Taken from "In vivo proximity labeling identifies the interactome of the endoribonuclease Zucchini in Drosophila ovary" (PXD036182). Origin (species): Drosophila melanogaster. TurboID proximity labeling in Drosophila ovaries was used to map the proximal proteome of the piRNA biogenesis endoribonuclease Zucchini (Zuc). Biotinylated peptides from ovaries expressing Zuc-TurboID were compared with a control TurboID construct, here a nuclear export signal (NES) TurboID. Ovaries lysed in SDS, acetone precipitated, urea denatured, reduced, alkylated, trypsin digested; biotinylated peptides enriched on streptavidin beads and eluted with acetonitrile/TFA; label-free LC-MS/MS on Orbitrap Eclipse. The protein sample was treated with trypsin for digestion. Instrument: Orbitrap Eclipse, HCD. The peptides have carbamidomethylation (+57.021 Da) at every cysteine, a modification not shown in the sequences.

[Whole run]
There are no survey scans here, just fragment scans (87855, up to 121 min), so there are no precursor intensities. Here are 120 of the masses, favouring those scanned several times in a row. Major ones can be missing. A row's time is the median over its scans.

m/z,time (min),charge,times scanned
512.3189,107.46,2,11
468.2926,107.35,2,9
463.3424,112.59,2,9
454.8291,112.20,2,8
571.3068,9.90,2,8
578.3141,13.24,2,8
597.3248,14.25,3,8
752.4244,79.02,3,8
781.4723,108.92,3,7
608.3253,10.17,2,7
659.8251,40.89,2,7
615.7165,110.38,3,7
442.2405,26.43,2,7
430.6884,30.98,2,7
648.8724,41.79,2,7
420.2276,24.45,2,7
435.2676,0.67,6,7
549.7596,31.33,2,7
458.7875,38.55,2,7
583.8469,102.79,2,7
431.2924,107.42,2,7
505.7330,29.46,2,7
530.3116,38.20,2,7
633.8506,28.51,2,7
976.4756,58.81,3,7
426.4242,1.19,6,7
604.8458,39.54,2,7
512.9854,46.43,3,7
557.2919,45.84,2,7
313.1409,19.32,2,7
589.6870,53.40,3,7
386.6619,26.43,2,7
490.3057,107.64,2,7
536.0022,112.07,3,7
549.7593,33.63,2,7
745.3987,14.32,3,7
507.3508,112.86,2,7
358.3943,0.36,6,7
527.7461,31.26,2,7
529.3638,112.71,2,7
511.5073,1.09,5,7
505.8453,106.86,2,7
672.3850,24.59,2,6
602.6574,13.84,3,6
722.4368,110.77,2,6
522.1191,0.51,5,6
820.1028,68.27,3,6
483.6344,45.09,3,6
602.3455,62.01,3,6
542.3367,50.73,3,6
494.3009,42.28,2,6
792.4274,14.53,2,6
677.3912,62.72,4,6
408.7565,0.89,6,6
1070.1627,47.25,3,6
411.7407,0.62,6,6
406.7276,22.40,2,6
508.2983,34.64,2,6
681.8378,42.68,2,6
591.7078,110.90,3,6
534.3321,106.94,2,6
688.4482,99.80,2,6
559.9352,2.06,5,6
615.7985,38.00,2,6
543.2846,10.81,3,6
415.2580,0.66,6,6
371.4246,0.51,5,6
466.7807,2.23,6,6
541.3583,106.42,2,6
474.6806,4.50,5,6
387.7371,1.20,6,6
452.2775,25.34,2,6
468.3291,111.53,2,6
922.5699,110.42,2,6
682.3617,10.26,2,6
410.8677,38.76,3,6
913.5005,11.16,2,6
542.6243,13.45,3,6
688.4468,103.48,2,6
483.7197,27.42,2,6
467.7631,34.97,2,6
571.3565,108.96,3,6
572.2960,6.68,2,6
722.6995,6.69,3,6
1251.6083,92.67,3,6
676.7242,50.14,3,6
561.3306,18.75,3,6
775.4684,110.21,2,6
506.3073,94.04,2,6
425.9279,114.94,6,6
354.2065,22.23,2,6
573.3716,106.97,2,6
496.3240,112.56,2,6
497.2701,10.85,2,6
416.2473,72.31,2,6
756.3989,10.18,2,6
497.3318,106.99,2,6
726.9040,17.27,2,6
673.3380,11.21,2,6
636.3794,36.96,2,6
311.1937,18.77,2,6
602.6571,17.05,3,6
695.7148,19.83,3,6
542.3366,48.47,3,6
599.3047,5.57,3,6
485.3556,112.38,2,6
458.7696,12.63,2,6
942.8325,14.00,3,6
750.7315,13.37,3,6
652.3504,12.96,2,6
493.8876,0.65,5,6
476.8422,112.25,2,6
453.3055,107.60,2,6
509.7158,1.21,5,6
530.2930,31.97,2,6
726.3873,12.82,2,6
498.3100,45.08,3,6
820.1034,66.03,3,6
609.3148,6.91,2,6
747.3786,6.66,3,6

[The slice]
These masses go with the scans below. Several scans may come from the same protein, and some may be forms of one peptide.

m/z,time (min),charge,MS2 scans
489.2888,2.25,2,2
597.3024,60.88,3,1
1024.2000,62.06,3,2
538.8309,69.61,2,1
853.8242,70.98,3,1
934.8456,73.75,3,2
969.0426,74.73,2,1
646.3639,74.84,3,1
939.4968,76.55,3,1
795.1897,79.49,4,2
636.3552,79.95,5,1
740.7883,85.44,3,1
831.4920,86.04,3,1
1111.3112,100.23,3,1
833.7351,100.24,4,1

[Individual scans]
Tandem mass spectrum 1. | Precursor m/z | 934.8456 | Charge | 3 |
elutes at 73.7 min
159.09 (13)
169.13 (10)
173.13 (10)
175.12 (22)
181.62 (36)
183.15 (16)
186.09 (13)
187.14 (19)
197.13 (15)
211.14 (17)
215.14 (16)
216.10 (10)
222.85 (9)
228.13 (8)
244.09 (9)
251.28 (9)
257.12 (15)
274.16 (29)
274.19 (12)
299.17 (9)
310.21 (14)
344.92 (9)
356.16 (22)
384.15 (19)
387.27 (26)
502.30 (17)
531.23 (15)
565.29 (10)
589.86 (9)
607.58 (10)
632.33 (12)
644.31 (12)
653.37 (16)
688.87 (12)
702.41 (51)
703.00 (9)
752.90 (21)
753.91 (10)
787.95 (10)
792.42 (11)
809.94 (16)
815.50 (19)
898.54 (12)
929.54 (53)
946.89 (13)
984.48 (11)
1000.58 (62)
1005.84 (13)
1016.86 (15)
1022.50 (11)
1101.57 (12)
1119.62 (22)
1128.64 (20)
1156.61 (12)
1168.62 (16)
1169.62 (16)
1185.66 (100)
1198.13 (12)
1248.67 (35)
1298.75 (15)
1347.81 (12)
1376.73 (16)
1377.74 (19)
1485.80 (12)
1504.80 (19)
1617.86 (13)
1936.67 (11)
Peak identities: 159.09 imm W, 175.12 y1, 186.09 internal GQ, 187.14 a2, 197.13 b2-H2O, 215.14 b2, 228.13 internal LN, 257.12 internal QQ, 274.19 y2, 299.17 internal QLG, 310.21 b3-H2O, 387.27 y3, 502.30 y4, 565.29 internal LHQW, 688.87 b11++, 702.41 y6, 752.90 b12++, 815.50 y7, 929.54 y8, 1000.58 y9, 1119.62 b9, 1128.64 y10, 1168.62 y11-NH3, 1169.62 y11-NH3 M+1, 1185.66 y11, 1248.67 b10, 1298.75 y12, 1376.73 b11, 1377.74 b11 M+1, 1504.80 b12, 1617.86 b13
Assignment: ITLNLLHQWEQQLGQANISIDIVR (0.99)
Protein: Nucleolar complex protein 2 (Noc2, Q9VIF0)

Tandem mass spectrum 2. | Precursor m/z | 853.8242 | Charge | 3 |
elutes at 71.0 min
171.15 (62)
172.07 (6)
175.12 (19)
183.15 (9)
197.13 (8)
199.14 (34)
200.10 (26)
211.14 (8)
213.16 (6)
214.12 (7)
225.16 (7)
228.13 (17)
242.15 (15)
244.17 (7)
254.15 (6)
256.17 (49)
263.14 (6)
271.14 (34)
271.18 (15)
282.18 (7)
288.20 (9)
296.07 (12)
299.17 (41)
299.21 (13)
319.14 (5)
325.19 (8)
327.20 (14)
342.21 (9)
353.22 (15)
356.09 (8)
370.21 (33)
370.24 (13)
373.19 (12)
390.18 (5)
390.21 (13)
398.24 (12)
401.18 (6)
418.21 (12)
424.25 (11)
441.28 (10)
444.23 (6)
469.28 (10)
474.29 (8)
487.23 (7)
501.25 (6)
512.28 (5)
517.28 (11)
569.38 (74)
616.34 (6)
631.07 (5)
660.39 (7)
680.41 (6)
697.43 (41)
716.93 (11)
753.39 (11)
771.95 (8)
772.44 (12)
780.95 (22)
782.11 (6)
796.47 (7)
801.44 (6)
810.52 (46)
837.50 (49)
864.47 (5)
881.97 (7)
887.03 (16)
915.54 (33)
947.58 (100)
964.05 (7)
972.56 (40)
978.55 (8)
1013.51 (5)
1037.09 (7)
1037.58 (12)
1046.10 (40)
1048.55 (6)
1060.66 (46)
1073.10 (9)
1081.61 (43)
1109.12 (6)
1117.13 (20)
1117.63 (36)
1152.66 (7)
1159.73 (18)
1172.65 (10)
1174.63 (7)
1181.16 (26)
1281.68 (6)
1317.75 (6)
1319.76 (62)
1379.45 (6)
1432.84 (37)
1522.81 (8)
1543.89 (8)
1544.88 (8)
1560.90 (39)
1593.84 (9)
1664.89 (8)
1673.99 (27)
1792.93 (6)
Peak identities: 171.15 a2, 172.07 internal NG, 175.12 y1, 199.14 b2, 200.10 internal GAA, 213.16 internal VI, 214.12 internal AAA, 228.13 internal VGA, 242.15 internal IQ, 256.17 b3, 271.14 internal NGV, 271.18 y2-NH3, 282.18 internal PAI, 288.20 y2, 299.17 internal VGAA, 299.21 a4, 319.14 internal FNG, 327.20 b4, 370.24 a5, 373.19 internal LCV, 390.18 internal AFNG, 398.24 b5, 418.21 internal FNGV, 441.28 a6, 469.28 b6, 474.29 y8++, 501.25 internal QLCV, 569.38 y5, 616.34 b7, 660.39 y11++, 680.41 y6-NH3, 697.43 y6, 716.93 y12++, 772.44 y13-NH3++, 780.95 y13++, 810.52 y7, 837.50 y14++, 887.03 y15++, 915.54 y16++, 947.58 y8, 964.05 y17-NH3++, 972.56 y17++, 1037.58 y18-NH3++, 1046.10 y18++, 1060.66 y9, 1073.10 y19-NH3++, 1081.61 y19++, 1117.13 y20++, 1117.63 y20++ M+1, 1152.66 y21++, 1159.73 y10, 1172.65 y22-NH3++, 1181.16 y22++, 1319.76 y11, 1432.84 y12, 1543.89 y13-NH3, 1544.88 y13-NH3 M+1, 1560.90 y13, 1673.99 y14
Assignment: VVGAAAFNGVIQLCVIHLQPAIIR (0.99)
Protein: Nucleolar complex protein 2 (Noc2, Q9VIF0)

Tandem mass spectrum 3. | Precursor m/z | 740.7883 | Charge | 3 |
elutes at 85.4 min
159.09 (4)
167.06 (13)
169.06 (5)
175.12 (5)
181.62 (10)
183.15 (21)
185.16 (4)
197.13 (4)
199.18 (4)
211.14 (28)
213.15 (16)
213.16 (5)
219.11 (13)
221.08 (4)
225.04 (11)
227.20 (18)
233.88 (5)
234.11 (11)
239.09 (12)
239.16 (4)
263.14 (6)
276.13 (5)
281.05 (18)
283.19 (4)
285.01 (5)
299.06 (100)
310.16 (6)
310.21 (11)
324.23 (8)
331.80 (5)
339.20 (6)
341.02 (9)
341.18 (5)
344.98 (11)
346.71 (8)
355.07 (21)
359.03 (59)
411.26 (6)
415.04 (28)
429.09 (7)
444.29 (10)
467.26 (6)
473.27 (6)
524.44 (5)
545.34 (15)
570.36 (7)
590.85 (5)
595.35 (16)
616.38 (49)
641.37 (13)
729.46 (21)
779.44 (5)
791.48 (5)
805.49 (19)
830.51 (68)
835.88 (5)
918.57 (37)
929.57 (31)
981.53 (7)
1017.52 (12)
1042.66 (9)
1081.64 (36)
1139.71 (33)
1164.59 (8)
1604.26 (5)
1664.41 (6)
Peak identities: 175.12 y1, 310.21 internal PLV, 324.23 internal PLI, 339.20 internal PQL, 346.71 b6++, 411.26 internal PLVT, 444.29 y4, 467.26 internal PQLQ, 473.27 internal YPLV, 545.34 y5, 570.36 y11++, 595.35 b5, 616.38 y6, 729.46 y7, 805.49 b7, 830.51 y8, 918.57 b8, 929.57 y9, 1042.66 y10, 1081.64 b9, 1139.71 y11
Assignment: KPQLQPLIYPLVTIATGVIR (0.99)
Protein: Nucleolar complex protein 2 (Noc2, Q9VIF0)

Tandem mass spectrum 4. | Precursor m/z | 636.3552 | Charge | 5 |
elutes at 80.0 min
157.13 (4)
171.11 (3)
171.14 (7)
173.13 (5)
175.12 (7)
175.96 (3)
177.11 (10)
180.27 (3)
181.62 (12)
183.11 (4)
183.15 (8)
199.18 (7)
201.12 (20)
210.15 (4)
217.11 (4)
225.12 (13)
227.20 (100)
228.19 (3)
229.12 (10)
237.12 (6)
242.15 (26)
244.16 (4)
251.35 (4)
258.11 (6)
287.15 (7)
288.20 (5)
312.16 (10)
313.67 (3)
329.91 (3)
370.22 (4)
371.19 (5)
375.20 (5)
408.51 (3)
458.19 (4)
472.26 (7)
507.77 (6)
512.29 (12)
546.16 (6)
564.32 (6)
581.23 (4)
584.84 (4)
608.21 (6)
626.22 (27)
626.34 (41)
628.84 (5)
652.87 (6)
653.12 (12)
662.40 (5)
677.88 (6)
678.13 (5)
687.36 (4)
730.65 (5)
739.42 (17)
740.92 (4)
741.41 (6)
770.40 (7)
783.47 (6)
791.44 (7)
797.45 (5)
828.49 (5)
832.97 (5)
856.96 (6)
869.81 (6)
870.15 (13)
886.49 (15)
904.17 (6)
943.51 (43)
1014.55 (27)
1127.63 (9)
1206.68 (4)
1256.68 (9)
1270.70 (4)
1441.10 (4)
Peak identities: 175.12 y1, 225.12 b2-NH3, 242.15 b2, 288.20 y2, 313.67 y5++, 370.22 y6++, 371.19 b3, 375.20 internal FIN, 458.19 internal NDVE, 472.26 y8++, 507.77 y9++, 512.29 y4, 564.32 y10++, 626.34 y5, 628.84 y11++, 739.42 y6, 856.96 y15++, 869.81 y23+++, 870.15 y23+++ M+1, 886.49 y7, 943.51 y8, 1014.55 y9, 1127.63 y10, 1256.68 y11
Assignment: IQEVTPICVLKAIKNDVEIAGFINSHIR (0.99)
Protein: Xaa-Pro aminopeptidase ApepP (ApepP, Q9VJG0)

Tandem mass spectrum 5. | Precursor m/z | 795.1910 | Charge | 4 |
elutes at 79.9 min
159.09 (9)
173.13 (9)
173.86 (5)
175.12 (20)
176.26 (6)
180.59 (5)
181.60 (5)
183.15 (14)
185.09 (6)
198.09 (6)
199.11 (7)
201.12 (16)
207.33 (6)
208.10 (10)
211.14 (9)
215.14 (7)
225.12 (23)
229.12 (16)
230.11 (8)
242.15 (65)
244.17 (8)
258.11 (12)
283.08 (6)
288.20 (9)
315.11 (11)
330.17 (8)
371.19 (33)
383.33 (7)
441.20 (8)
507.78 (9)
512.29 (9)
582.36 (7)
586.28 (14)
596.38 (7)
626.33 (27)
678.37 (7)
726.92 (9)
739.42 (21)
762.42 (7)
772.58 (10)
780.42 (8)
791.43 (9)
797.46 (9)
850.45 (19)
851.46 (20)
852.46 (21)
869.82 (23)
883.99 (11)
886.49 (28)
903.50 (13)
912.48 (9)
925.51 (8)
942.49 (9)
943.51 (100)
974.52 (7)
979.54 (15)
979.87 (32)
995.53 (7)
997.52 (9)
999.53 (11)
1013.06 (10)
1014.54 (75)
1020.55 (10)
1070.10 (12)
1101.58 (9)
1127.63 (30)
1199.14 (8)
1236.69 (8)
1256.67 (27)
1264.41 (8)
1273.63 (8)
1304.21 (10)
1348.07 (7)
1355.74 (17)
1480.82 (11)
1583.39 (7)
The same neutral mass as scan 4, in a different charge state and at about the same time. The peaks in common include scan 4's y6, y7, y8, y9, y9++, y10, y11 and y23+++.
Peak identities: 173.13 internal VT-CO, 175.12 y1, 183.15 internal PI-CO, 199.11 internal TP, 201.12 internal VT, 211.14 internal PI, 225.12 b2-NH3, 229.12 internal EV, 230.11 internal QE-CO, 242.15 b2, 258.11 internal QE, 288.20 y2, 330.17 internal EVT, 371.19 b3, 507.78 y9++, 512.29 y4, 626.33 y5, 678.37 y12++, 739.42 y6, 869.82 y23+++, 886.49 y7, 903.50 y24+++, 943.51 y8, 979.54 y26+++, 979.87 y26+++ M+1, 997.52 y9-NH3, 1013.06 y18++, 1014.54 y9, 1127.63 y10, 1199.14 y21++, 1256.67 y11, 1304.21 y23++, 1355.74 y12
Assignment: IQEVTPICVLKAIKNDVEIAGFINSHIR (0.99)
Protein: Xaa-Pro aminopeptidase ApepP (ApepP, Q9VJG0)

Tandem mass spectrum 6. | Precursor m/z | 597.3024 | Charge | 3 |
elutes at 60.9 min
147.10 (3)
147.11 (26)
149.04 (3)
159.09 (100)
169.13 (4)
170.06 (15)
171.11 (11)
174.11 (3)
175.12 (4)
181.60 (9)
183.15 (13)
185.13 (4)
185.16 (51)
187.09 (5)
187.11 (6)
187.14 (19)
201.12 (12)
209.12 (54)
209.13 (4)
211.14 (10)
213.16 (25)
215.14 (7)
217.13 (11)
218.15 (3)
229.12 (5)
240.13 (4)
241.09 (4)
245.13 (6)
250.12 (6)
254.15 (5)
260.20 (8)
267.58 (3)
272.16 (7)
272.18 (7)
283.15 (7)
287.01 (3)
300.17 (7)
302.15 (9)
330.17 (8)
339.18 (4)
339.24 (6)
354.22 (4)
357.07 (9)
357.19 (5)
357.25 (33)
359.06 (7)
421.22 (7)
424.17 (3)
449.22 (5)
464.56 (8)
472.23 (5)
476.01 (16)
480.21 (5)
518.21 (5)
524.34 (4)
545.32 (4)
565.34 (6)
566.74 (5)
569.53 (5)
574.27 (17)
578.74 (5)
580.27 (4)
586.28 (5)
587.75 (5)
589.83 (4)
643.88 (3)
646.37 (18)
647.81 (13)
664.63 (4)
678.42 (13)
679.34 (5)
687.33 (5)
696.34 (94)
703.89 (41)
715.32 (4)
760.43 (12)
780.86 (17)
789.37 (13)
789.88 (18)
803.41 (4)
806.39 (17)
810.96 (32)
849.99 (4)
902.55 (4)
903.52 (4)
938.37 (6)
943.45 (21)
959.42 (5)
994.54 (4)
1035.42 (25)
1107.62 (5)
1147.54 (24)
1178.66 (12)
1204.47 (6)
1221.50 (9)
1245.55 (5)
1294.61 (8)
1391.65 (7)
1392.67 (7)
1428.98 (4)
Peak identities: 147.11 y1, 159.09 imm W, 183.15 internal PI-CO, 185.16 a2, 211.14 internal PI, 213.16 b2, 217.13 internal PF-CO, 245.13 internal PF, 260.20 y2, 272.18 internal LW-CO, 300.17 internal LW, 302.15 internal PFG, 339.24 y3-H2O, 357.25 y3, 449.22 internal PFGF, 464.56 y12+++, 472.23 y8++, 545.32 y5, 574.27 y10++, 586.28 internal PFGFH, 646.37 y6, 647.81 y11++, 687.33 y12-H2O++, 696.34 y12++, 780.86 y13-NH3++, 789.37 y13++, 789.88 y13++ M+1, 806.39 y7, 943.45 y8, 1147.54 y10, 1294.61 y11, 1391.65 y12, 1392.67 y12 M+1
Assignment: VLWPFGFHCTGMPIK (0.99)
Protein: leucine--tRNA ligase (LeuRS, Q8MRF8)

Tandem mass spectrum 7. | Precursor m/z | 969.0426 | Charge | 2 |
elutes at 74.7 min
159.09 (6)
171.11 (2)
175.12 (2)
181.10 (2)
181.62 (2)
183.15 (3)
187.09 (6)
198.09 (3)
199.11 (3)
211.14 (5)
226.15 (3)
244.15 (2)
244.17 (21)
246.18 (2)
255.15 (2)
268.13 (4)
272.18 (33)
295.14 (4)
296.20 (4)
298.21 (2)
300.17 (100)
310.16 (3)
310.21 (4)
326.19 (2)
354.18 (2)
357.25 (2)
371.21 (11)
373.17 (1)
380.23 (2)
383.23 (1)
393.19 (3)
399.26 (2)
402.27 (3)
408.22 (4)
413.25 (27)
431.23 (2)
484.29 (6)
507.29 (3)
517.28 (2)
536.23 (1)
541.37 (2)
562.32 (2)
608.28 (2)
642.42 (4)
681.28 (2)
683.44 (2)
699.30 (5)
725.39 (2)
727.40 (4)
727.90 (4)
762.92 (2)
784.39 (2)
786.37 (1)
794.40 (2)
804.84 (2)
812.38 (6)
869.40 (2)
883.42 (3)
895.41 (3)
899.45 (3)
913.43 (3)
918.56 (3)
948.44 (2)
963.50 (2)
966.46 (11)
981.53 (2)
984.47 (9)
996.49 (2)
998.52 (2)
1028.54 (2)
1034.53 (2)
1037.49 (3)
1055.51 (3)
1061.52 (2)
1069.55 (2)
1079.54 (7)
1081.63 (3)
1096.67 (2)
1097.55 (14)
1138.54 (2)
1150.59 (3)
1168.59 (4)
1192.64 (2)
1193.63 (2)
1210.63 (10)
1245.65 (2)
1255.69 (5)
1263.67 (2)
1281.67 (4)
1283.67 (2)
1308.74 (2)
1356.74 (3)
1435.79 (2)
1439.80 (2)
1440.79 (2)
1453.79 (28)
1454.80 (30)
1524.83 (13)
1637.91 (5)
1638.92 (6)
Peak identities: 159.09 imm W, 171.11 internal PT-CO, 181.10 internal PT-H2O, 183.15 internal IP-CO, 199.11 internal PT, 211.14 internal IP, 226.15 y2-H2O, 244.17 y2, 272.18 a2, 298.21 internal ALI, 300.17 b2, 357.25 y3, 371.21 internal WIA, 373.17 internal PTSS, 383.23 internal IAPT, 399.26 internal LTAL, 413.25 b3, 484.29 b4, 536.23 internal PTSSY, 541.37 y5, 642.42 y6, 699.30 internal PTSSYY, 727.40 y13++, 727.90 y13++ M+1, 762.92 y14++, 918.56 y8, 1081.63 y9, 1255.69 y11, 1356.74 y12, 1453.79 y13, 1454.80 y13 M+1, 1524.83 y14, 1637.91 y15, 1638.92 y15 M+1
Assignment: IWIAPTSSYYLTALIPK (0.99)
Protein: Xaa-Pro aminopeptidase ApepP (ApepP, Q9VJG0)

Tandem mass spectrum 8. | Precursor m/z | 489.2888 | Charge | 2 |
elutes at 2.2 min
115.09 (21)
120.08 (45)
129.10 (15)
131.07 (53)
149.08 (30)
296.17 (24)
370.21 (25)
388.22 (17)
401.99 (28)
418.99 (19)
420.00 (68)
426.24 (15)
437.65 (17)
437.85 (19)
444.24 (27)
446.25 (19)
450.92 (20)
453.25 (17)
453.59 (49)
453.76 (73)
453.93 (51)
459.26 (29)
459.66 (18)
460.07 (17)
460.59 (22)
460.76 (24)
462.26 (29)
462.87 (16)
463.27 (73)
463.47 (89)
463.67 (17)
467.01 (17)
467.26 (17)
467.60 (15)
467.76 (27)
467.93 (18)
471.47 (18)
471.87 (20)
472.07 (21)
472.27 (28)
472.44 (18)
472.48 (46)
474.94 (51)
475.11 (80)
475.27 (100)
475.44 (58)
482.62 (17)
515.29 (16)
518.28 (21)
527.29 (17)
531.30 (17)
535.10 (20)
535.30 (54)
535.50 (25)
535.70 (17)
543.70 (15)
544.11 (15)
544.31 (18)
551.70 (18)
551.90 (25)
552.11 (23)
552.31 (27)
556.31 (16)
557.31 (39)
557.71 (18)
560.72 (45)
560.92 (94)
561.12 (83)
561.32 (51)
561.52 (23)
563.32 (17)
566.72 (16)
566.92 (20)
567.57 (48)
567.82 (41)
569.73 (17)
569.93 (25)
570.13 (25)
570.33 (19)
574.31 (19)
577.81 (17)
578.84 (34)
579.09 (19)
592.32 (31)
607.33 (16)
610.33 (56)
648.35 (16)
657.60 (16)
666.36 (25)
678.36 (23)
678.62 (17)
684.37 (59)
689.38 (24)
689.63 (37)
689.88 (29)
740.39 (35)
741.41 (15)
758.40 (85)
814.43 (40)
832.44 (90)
Peak identities: nothing assigned
Assignment: none found

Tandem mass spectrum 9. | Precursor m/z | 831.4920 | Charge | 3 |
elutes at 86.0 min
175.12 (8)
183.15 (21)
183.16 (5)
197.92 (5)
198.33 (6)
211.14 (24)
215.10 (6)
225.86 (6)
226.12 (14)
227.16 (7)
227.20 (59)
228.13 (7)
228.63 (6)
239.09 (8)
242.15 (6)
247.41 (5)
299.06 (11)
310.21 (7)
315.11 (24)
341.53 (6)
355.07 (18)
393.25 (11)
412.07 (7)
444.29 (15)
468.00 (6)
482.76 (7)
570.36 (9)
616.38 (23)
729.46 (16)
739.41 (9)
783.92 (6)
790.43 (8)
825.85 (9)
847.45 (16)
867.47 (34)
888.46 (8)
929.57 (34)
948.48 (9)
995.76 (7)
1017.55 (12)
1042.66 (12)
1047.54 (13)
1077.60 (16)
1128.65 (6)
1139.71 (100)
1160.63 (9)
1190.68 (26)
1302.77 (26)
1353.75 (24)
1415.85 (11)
Against scan 3, the neutral mass is about 272.11 Da heavier. Recurring here: scan 3's y1, y4, y6, y7, y9, y10, y11 and y11++. Shifted by that mass, divided by the ion's charge: that scan's b5 to 867.47 (b8 here), b6++ to 482.76 (b9++ here), b7 to 1077.60 (b10 here), b8 to 1190.68 (b11 here), b9 to 1353.75 (b12 here).
Peak identities: 175.12 y1, 183.15 internal PL-CO, 211.14 internal PL, 226.12 internal PQ, 242.15 internal QL, 310.21 internal PLV, 444.29 y4, 482.76 b9++, 570.36 y11++, 616.38 y6, 729.46 y7, 739.41 b7, 867.47 b8, 929.57 y9, 1042.66 y10, 1077.60 b10, 1139.71 y11, 1190.68 b11, 1302.77 y12, 1353.75 b12, 1415.85 y13
Assignment: SANKPQLQPLIYPLVTIATGVIR (0.99)
Protein: Nucleolar complex protein 2 (Noc2, Q9VIF0)

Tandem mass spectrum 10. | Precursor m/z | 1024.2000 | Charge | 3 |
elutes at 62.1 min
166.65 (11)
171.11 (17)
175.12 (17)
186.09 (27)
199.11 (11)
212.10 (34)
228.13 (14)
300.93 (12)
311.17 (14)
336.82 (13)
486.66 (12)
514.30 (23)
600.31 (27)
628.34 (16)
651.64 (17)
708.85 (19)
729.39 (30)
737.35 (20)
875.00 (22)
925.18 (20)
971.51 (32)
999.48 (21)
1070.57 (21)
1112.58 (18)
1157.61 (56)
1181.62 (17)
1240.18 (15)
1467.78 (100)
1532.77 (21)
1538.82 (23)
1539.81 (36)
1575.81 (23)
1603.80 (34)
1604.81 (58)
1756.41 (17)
Peak identities: 171.11 internal VA, 175.12 y1, 212.10 internal PN, 311.17 internal PNV, 514.30 y4, 600.31 b11++, 628.34 y5, 708.85 b13-NH3++, 729.39 y6, 737.35 b7-H2O, 971.51 y8, 999.48 b9, 1070.57 y9, 1112.58 b10, 1157.61 y10, 1467.78 y13, 1532.77 b14, 1538.82 y14, 1539.81 y14 M+1, 1575.81 a15, 1603.80 b15, 1604.81 b15 M+1
Assignment: EEVRPGSPFISFSVAPNVSVELTNPIER (0.90)
Protein: leucine--tRNA ligase (LeuRS, Q8MRF8)

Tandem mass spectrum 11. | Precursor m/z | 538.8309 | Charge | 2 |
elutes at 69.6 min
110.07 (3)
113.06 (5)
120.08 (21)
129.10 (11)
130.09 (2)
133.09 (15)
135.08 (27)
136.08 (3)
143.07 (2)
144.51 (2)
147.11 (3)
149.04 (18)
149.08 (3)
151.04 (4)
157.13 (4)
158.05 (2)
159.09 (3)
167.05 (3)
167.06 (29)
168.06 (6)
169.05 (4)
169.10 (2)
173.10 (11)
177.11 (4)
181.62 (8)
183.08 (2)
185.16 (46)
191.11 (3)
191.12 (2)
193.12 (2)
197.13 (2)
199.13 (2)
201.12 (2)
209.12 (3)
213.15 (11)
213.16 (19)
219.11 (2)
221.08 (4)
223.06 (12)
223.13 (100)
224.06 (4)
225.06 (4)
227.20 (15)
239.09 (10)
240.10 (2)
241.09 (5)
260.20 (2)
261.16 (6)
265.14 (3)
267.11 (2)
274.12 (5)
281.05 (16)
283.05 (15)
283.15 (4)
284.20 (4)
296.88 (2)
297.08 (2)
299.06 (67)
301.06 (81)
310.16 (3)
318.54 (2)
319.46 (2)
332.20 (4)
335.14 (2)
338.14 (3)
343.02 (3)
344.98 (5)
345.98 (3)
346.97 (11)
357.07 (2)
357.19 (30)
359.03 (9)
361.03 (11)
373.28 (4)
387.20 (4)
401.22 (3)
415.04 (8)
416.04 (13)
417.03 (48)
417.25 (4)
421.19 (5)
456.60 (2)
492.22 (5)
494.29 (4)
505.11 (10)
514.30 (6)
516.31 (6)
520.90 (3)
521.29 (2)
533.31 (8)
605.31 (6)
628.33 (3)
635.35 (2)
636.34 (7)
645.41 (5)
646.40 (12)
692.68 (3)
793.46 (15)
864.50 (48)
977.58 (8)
Peak identities: 120.08 imm F, 129.10 y1-H2O, 130.09 y1-NH3, 147.11 y1, 185.16 a2, 213.16 b2, 260.20 y2, 284.20 b3, 373.28 y3, 533.31 y4, 646.40 y5, 793.46 y6, 864.50 y7, 977.58 y8
Assignment: VLAFLCILK (0.99)
Protein: Nucleolar complex protein 2 (Noc2, Q9VIF0)

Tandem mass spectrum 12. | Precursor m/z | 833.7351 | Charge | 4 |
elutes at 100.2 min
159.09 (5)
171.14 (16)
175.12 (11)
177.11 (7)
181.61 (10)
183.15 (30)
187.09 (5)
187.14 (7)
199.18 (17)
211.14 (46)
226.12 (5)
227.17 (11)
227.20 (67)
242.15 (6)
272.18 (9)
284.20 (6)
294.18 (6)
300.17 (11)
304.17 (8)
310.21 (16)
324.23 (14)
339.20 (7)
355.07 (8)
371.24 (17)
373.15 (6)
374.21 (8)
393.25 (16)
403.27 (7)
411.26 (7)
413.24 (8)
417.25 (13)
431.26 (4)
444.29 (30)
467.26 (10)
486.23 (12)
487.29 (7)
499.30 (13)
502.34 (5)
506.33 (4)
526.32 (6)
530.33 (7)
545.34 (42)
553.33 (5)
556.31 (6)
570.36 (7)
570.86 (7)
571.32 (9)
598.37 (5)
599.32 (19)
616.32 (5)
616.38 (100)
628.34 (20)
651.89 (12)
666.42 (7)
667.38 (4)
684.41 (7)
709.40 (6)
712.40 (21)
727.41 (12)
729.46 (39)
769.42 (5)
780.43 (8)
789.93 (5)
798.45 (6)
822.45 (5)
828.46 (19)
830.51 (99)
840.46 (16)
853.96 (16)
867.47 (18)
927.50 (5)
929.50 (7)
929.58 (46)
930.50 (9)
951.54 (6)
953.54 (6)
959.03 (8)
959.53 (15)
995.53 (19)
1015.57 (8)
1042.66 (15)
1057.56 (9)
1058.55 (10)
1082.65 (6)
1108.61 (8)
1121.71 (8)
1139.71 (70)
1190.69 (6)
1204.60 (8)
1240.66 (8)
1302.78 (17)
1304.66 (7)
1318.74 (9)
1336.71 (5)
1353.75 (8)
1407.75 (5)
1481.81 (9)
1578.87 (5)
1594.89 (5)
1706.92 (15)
Relative to scan 9, this peptide measures about 839.46 Da heavier. Recurring here: that scan's y4, y6, y7, y9, y10, y11, y11++ and y12. Moved by the same mass: that scan's b7 to 1578.87 (b15 here), b8 to 1706.92 (b16 here).
Peak identities: 159.09 imm W, 175.12 y1, 183.15 internal PL-CO, 211.14 internal PL, 226.12 internal PQ, 242.15 internal QL, 272.18 a2, 300.17 b2, 310.21 internal PLV, 324.23 internal PLI, 339.20 internal PQL, 373.15 internal WAD, 374.21 internal IYP, 411.26 internal PLVT, 413.24 internal ADLL, 444.29 y4, 467.26 internal PQLQ, 486.23 b4, 487.29 internal PLIY, 545.34 y5, 570.36 y11++, 570.86 y11++ M+1, 571.32 a5, 598.37 y6-H2O, 599.32 b5, 616.38 y6, 651.89 y12++, 684.41 a6, 712.40 b6, 729.46 y7, 769.42 b7, 789.93 b15++, 822.45 b8-H2O, 830.51 y8, 840.46 b8, 853.96 b16++, 927.50 b9, 929.58 y9, 959.03 b18++, 959.53 b18++ M+1, 1015.57 b19++, 1042.66 y10, 1121.71 y11-H2O, 1139.71 y11, 1240.66 b12, 1302.78 y12, 1578.87 b15, 1706.92 b16
Assignment: LWADLLGASANKPQLQPLIYPLVTIATGVIR (0.99)
Protein: Nucleolar complex protein 2 (Noc2, Q9VIF0)
Probable second peptide in the scan: IIGFVPTILQIVM[+15.9949]QTTVEQPVR (3+, m/z 833.47): 227.17 b2, 284.20 b3, 371.24 y3, 431.26 b4, 499.30 y4, 530.33 b5, 628.34 y5, 727.41 y6, 828.46 y7, 929.50 y8, 1057.56 y9, 1082.65 b10, 1204.60 y10

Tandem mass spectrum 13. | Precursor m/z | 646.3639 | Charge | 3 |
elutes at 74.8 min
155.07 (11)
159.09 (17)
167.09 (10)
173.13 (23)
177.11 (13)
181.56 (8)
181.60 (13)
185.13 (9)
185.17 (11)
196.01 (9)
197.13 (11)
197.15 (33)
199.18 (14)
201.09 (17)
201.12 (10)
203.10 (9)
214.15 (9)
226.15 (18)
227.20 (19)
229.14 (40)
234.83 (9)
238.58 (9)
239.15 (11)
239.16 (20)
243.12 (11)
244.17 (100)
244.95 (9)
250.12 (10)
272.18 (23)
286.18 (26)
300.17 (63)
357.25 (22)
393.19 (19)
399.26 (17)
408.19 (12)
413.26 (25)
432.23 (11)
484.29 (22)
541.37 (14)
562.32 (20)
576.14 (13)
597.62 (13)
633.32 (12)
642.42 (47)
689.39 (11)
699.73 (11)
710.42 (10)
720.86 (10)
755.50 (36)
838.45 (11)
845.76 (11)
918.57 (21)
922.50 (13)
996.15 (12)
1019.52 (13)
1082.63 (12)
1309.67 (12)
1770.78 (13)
Same neutral mass as scan 7, at another charge and at about the same time. The peaks in common include that scan's b2, b3, b4, y2, y3, y5, y6 and y8.
Peak identities: 159.09 imm W, 226.15 y2-H2O, 244.17 y2, 272.18 a2, 286.18 internal LTA, 300.17 b2, 357.25 y3, 399.26 internal LTAL, 413.26 b3, 484.29 b4, 541.37 y5, 642.42 y6, 755.50 y7, 838.45 b8-H2O, 918.57 y8, 1019.52 b9
Assignment: IWIAPTSSYYLTALIPK (0.99)
Protein: Xaa-Pro aminopeptidase ApepP (ApepP, Q9VJG0)

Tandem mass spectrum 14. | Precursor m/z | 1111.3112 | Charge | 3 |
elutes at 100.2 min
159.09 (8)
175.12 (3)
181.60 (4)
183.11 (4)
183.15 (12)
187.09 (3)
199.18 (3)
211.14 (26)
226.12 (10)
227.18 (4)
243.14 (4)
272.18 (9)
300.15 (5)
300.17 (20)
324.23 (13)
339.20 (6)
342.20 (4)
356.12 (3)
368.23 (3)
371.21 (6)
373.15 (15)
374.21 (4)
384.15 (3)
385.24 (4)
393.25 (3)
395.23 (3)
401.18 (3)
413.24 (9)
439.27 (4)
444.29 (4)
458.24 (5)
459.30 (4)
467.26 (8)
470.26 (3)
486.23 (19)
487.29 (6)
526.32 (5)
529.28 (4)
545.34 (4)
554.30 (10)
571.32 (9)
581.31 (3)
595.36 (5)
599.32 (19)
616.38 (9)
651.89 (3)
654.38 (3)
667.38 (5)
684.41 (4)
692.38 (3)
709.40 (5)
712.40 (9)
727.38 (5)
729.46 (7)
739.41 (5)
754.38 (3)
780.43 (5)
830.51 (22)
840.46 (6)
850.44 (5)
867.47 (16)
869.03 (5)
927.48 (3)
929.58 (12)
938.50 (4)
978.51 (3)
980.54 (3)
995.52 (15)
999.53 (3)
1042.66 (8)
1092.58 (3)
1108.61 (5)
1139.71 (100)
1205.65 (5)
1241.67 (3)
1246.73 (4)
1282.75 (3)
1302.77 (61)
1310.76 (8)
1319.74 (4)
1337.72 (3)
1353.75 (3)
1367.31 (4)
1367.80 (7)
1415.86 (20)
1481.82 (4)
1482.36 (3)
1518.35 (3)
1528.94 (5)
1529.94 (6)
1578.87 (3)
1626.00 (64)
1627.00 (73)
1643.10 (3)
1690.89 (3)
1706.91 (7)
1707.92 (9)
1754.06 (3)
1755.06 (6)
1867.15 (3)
Same neutral mass as scan 12, in a different charge state and at about the same time. The peaks in common include that scan's y6, y7, y8, y9, y10, y11, y12 and y12++.
Peak identities: 159.09 imm W, 175.12 y1, 183.15 internal PL-CO, 199.18 internal LL-CO, 211.14 internal PL, 226.12 internal PQ, 227.18 internal LL, 243.14 internal NK, 272.18 a2, 300.15 internal ADL, 300.17 b2, 324.23 internal PLI, 339.20 internal PQL, 342.20 internal DLL, 371.21 b3, 373.15 internal WAD, 374.21 internal IYP, 385.24 internal VTIA, 413.24 internal ADLL, 444.29 y4, 458.24 a4, 467.26 internal PQLQ, 486.23 b4, 487.29 internal PLIY, 545.34 y5, 571.32 a5, 581.31 b5-H2O, 599.32 b5, 616.38 y6, 651.89 y12++, 684.41 a6, 712.40 b6, 729.46 y7, 830.51 y8, 840.46 b8, 929.58 y9, 1042.66 y10, 1139.71 y11, 1246.73 y23++, 1302.77 y12, 1310.76 y25++, 1337.72 b13, 1367.31 y26++, 1367.80 y26++ M+1, 1415.86 y13, 1528.94 y14, 1529.94 y14 M+1, 1578.87 b15, 1626.00 y15, 1627.00 y15 M+1, 1706.91 b16, 1707.92 b16 M+1, 1754.06 y16, 1755.06 y16 M+1, 1867.15 y17
Assignment: LWADLLGASANKPQLQPLIYPLVTIATGVIR (0.99)
Protein: Nucleolar complex protein 2 (Noc2, Q9VIF0)

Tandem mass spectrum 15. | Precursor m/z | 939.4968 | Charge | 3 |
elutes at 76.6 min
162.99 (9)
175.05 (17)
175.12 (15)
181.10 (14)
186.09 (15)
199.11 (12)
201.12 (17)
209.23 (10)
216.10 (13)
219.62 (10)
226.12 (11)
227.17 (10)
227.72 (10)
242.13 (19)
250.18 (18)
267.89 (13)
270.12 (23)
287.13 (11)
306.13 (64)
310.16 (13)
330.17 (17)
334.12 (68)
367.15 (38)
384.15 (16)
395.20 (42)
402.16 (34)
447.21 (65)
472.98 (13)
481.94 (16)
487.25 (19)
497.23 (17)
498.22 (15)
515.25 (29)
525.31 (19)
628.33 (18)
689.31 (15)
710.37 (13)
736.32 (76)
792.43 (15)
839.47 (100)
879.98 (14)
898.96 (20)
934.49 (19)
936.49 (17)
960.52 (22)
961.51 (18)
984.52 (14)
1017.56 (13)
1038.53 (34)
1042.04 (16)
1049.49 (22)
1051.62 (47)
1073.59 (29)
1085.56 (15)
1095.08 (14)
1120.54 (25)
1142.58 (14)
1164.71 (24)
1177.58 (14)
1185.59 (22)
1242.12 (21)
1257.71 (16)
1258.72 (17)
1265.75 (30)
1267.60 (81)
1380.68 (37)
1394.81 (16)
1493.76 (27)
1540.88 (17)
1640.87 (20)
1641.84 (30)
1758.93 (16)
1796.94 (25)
Peak identities: 186.09 b2, 287.13 b3, 330.17 internal TDI, 384.15 b4-H2O, 402.16 b4, 487.25 a5, 497.23 b5-H2O, 498.22 b5-NH3, 515.25 b5, 525.31 y4, 628.33 b6, 839.47 y8, 936.49 y17++, 1038.53 y19++, 1051.62 y10, 1095.08 y20++, 1164.71 y11, 1265.75 y12, 1540.88 y14
Assignment: ANTDILLGFNCGFQTLLVGSGIHQLK (0.99)
Protein: FI11325p (Dmel\CG5567, Q9VVL5)
Probable second peptide in the scan: M[+15.9949]WISNSDVAGVFLIFANAKPEDGYR (3+, m/z 939.46): 175.12 y1, 334.12 b2, 395.20 y3, 447.21 b3, 736.32 y6, 1120.54 y10, 1267.60 y11, 1380.68 y12, 1493.76 y13, 1796.94 y16

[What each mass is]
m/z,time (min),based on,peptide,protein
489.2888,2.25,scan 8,not assigned,-
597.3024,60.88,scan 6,VLWPFGFHCTGMPIK,LeuRS
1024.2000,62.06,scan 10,EEVRPGSPFISFSVAPNVSVELTNPIER,LeuRS
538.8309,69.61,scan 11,VLAFLCILK,Noc2
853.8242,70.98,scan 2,VVGAAAFNGVIQLCVIHLQPAIIR,Noc2
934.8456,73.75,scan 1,ITLNLLHQWEQQLGQANISIDIVR,Noc2
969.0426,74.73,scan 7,IWIAPTSSYYLTALIPK,ApepP
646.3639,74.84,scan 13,IWIAPTSSYYLTALIPK,ApepP
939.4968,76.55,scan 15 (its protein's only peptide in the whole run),ANTDILLGFNCGFQTLLVGSGIHQLK,FI11325p (Q9VVL5) (rests on one peptide)
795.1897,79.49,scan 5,IQEVTPICVLKAIKNDVEIAGFINSHIR,ApepP
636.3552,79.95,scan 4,IQEVTPICVLKAIKNDVEIAGFINSHIR,ApepP
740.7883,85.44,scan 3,KPQLQPLIYPLVTIATGVIR,Noc2
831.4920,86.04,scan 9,SANKPQLQPLIYPLVTIATGVIR,Noc2
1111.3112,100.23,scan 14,LWADLLGASANKPQLQPLIYPLVTIATGVIR,Noc2
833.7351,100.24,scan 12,LWADLLGASANKPQLQPLIYPLVTIATGVIR,Noc2

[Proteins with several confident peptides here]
- Scans 1, 2, 3, 9, 11, 12 and 14: 6 peptides of Nucleolar complex protein 2 (Noc2, Q9VIF0). These scans cover residues 164-187, 219-242, 328-336 and 431-461 of its 766 residues.
- Scans 4, 5, 7 and 13: 2 peptides of Xaa-Pro aminopeptidase ApepP (ApepP, Q9VJG0). These scans cover residues 281-297 and 301-328 of its 613 residues.
- Scans 6 and 10: 2 peptides of leucine--tRNA ligase (LeuRS, Q8MRF8). These scans cover residues 86-100 and 1057-1084 of its 1182 residues.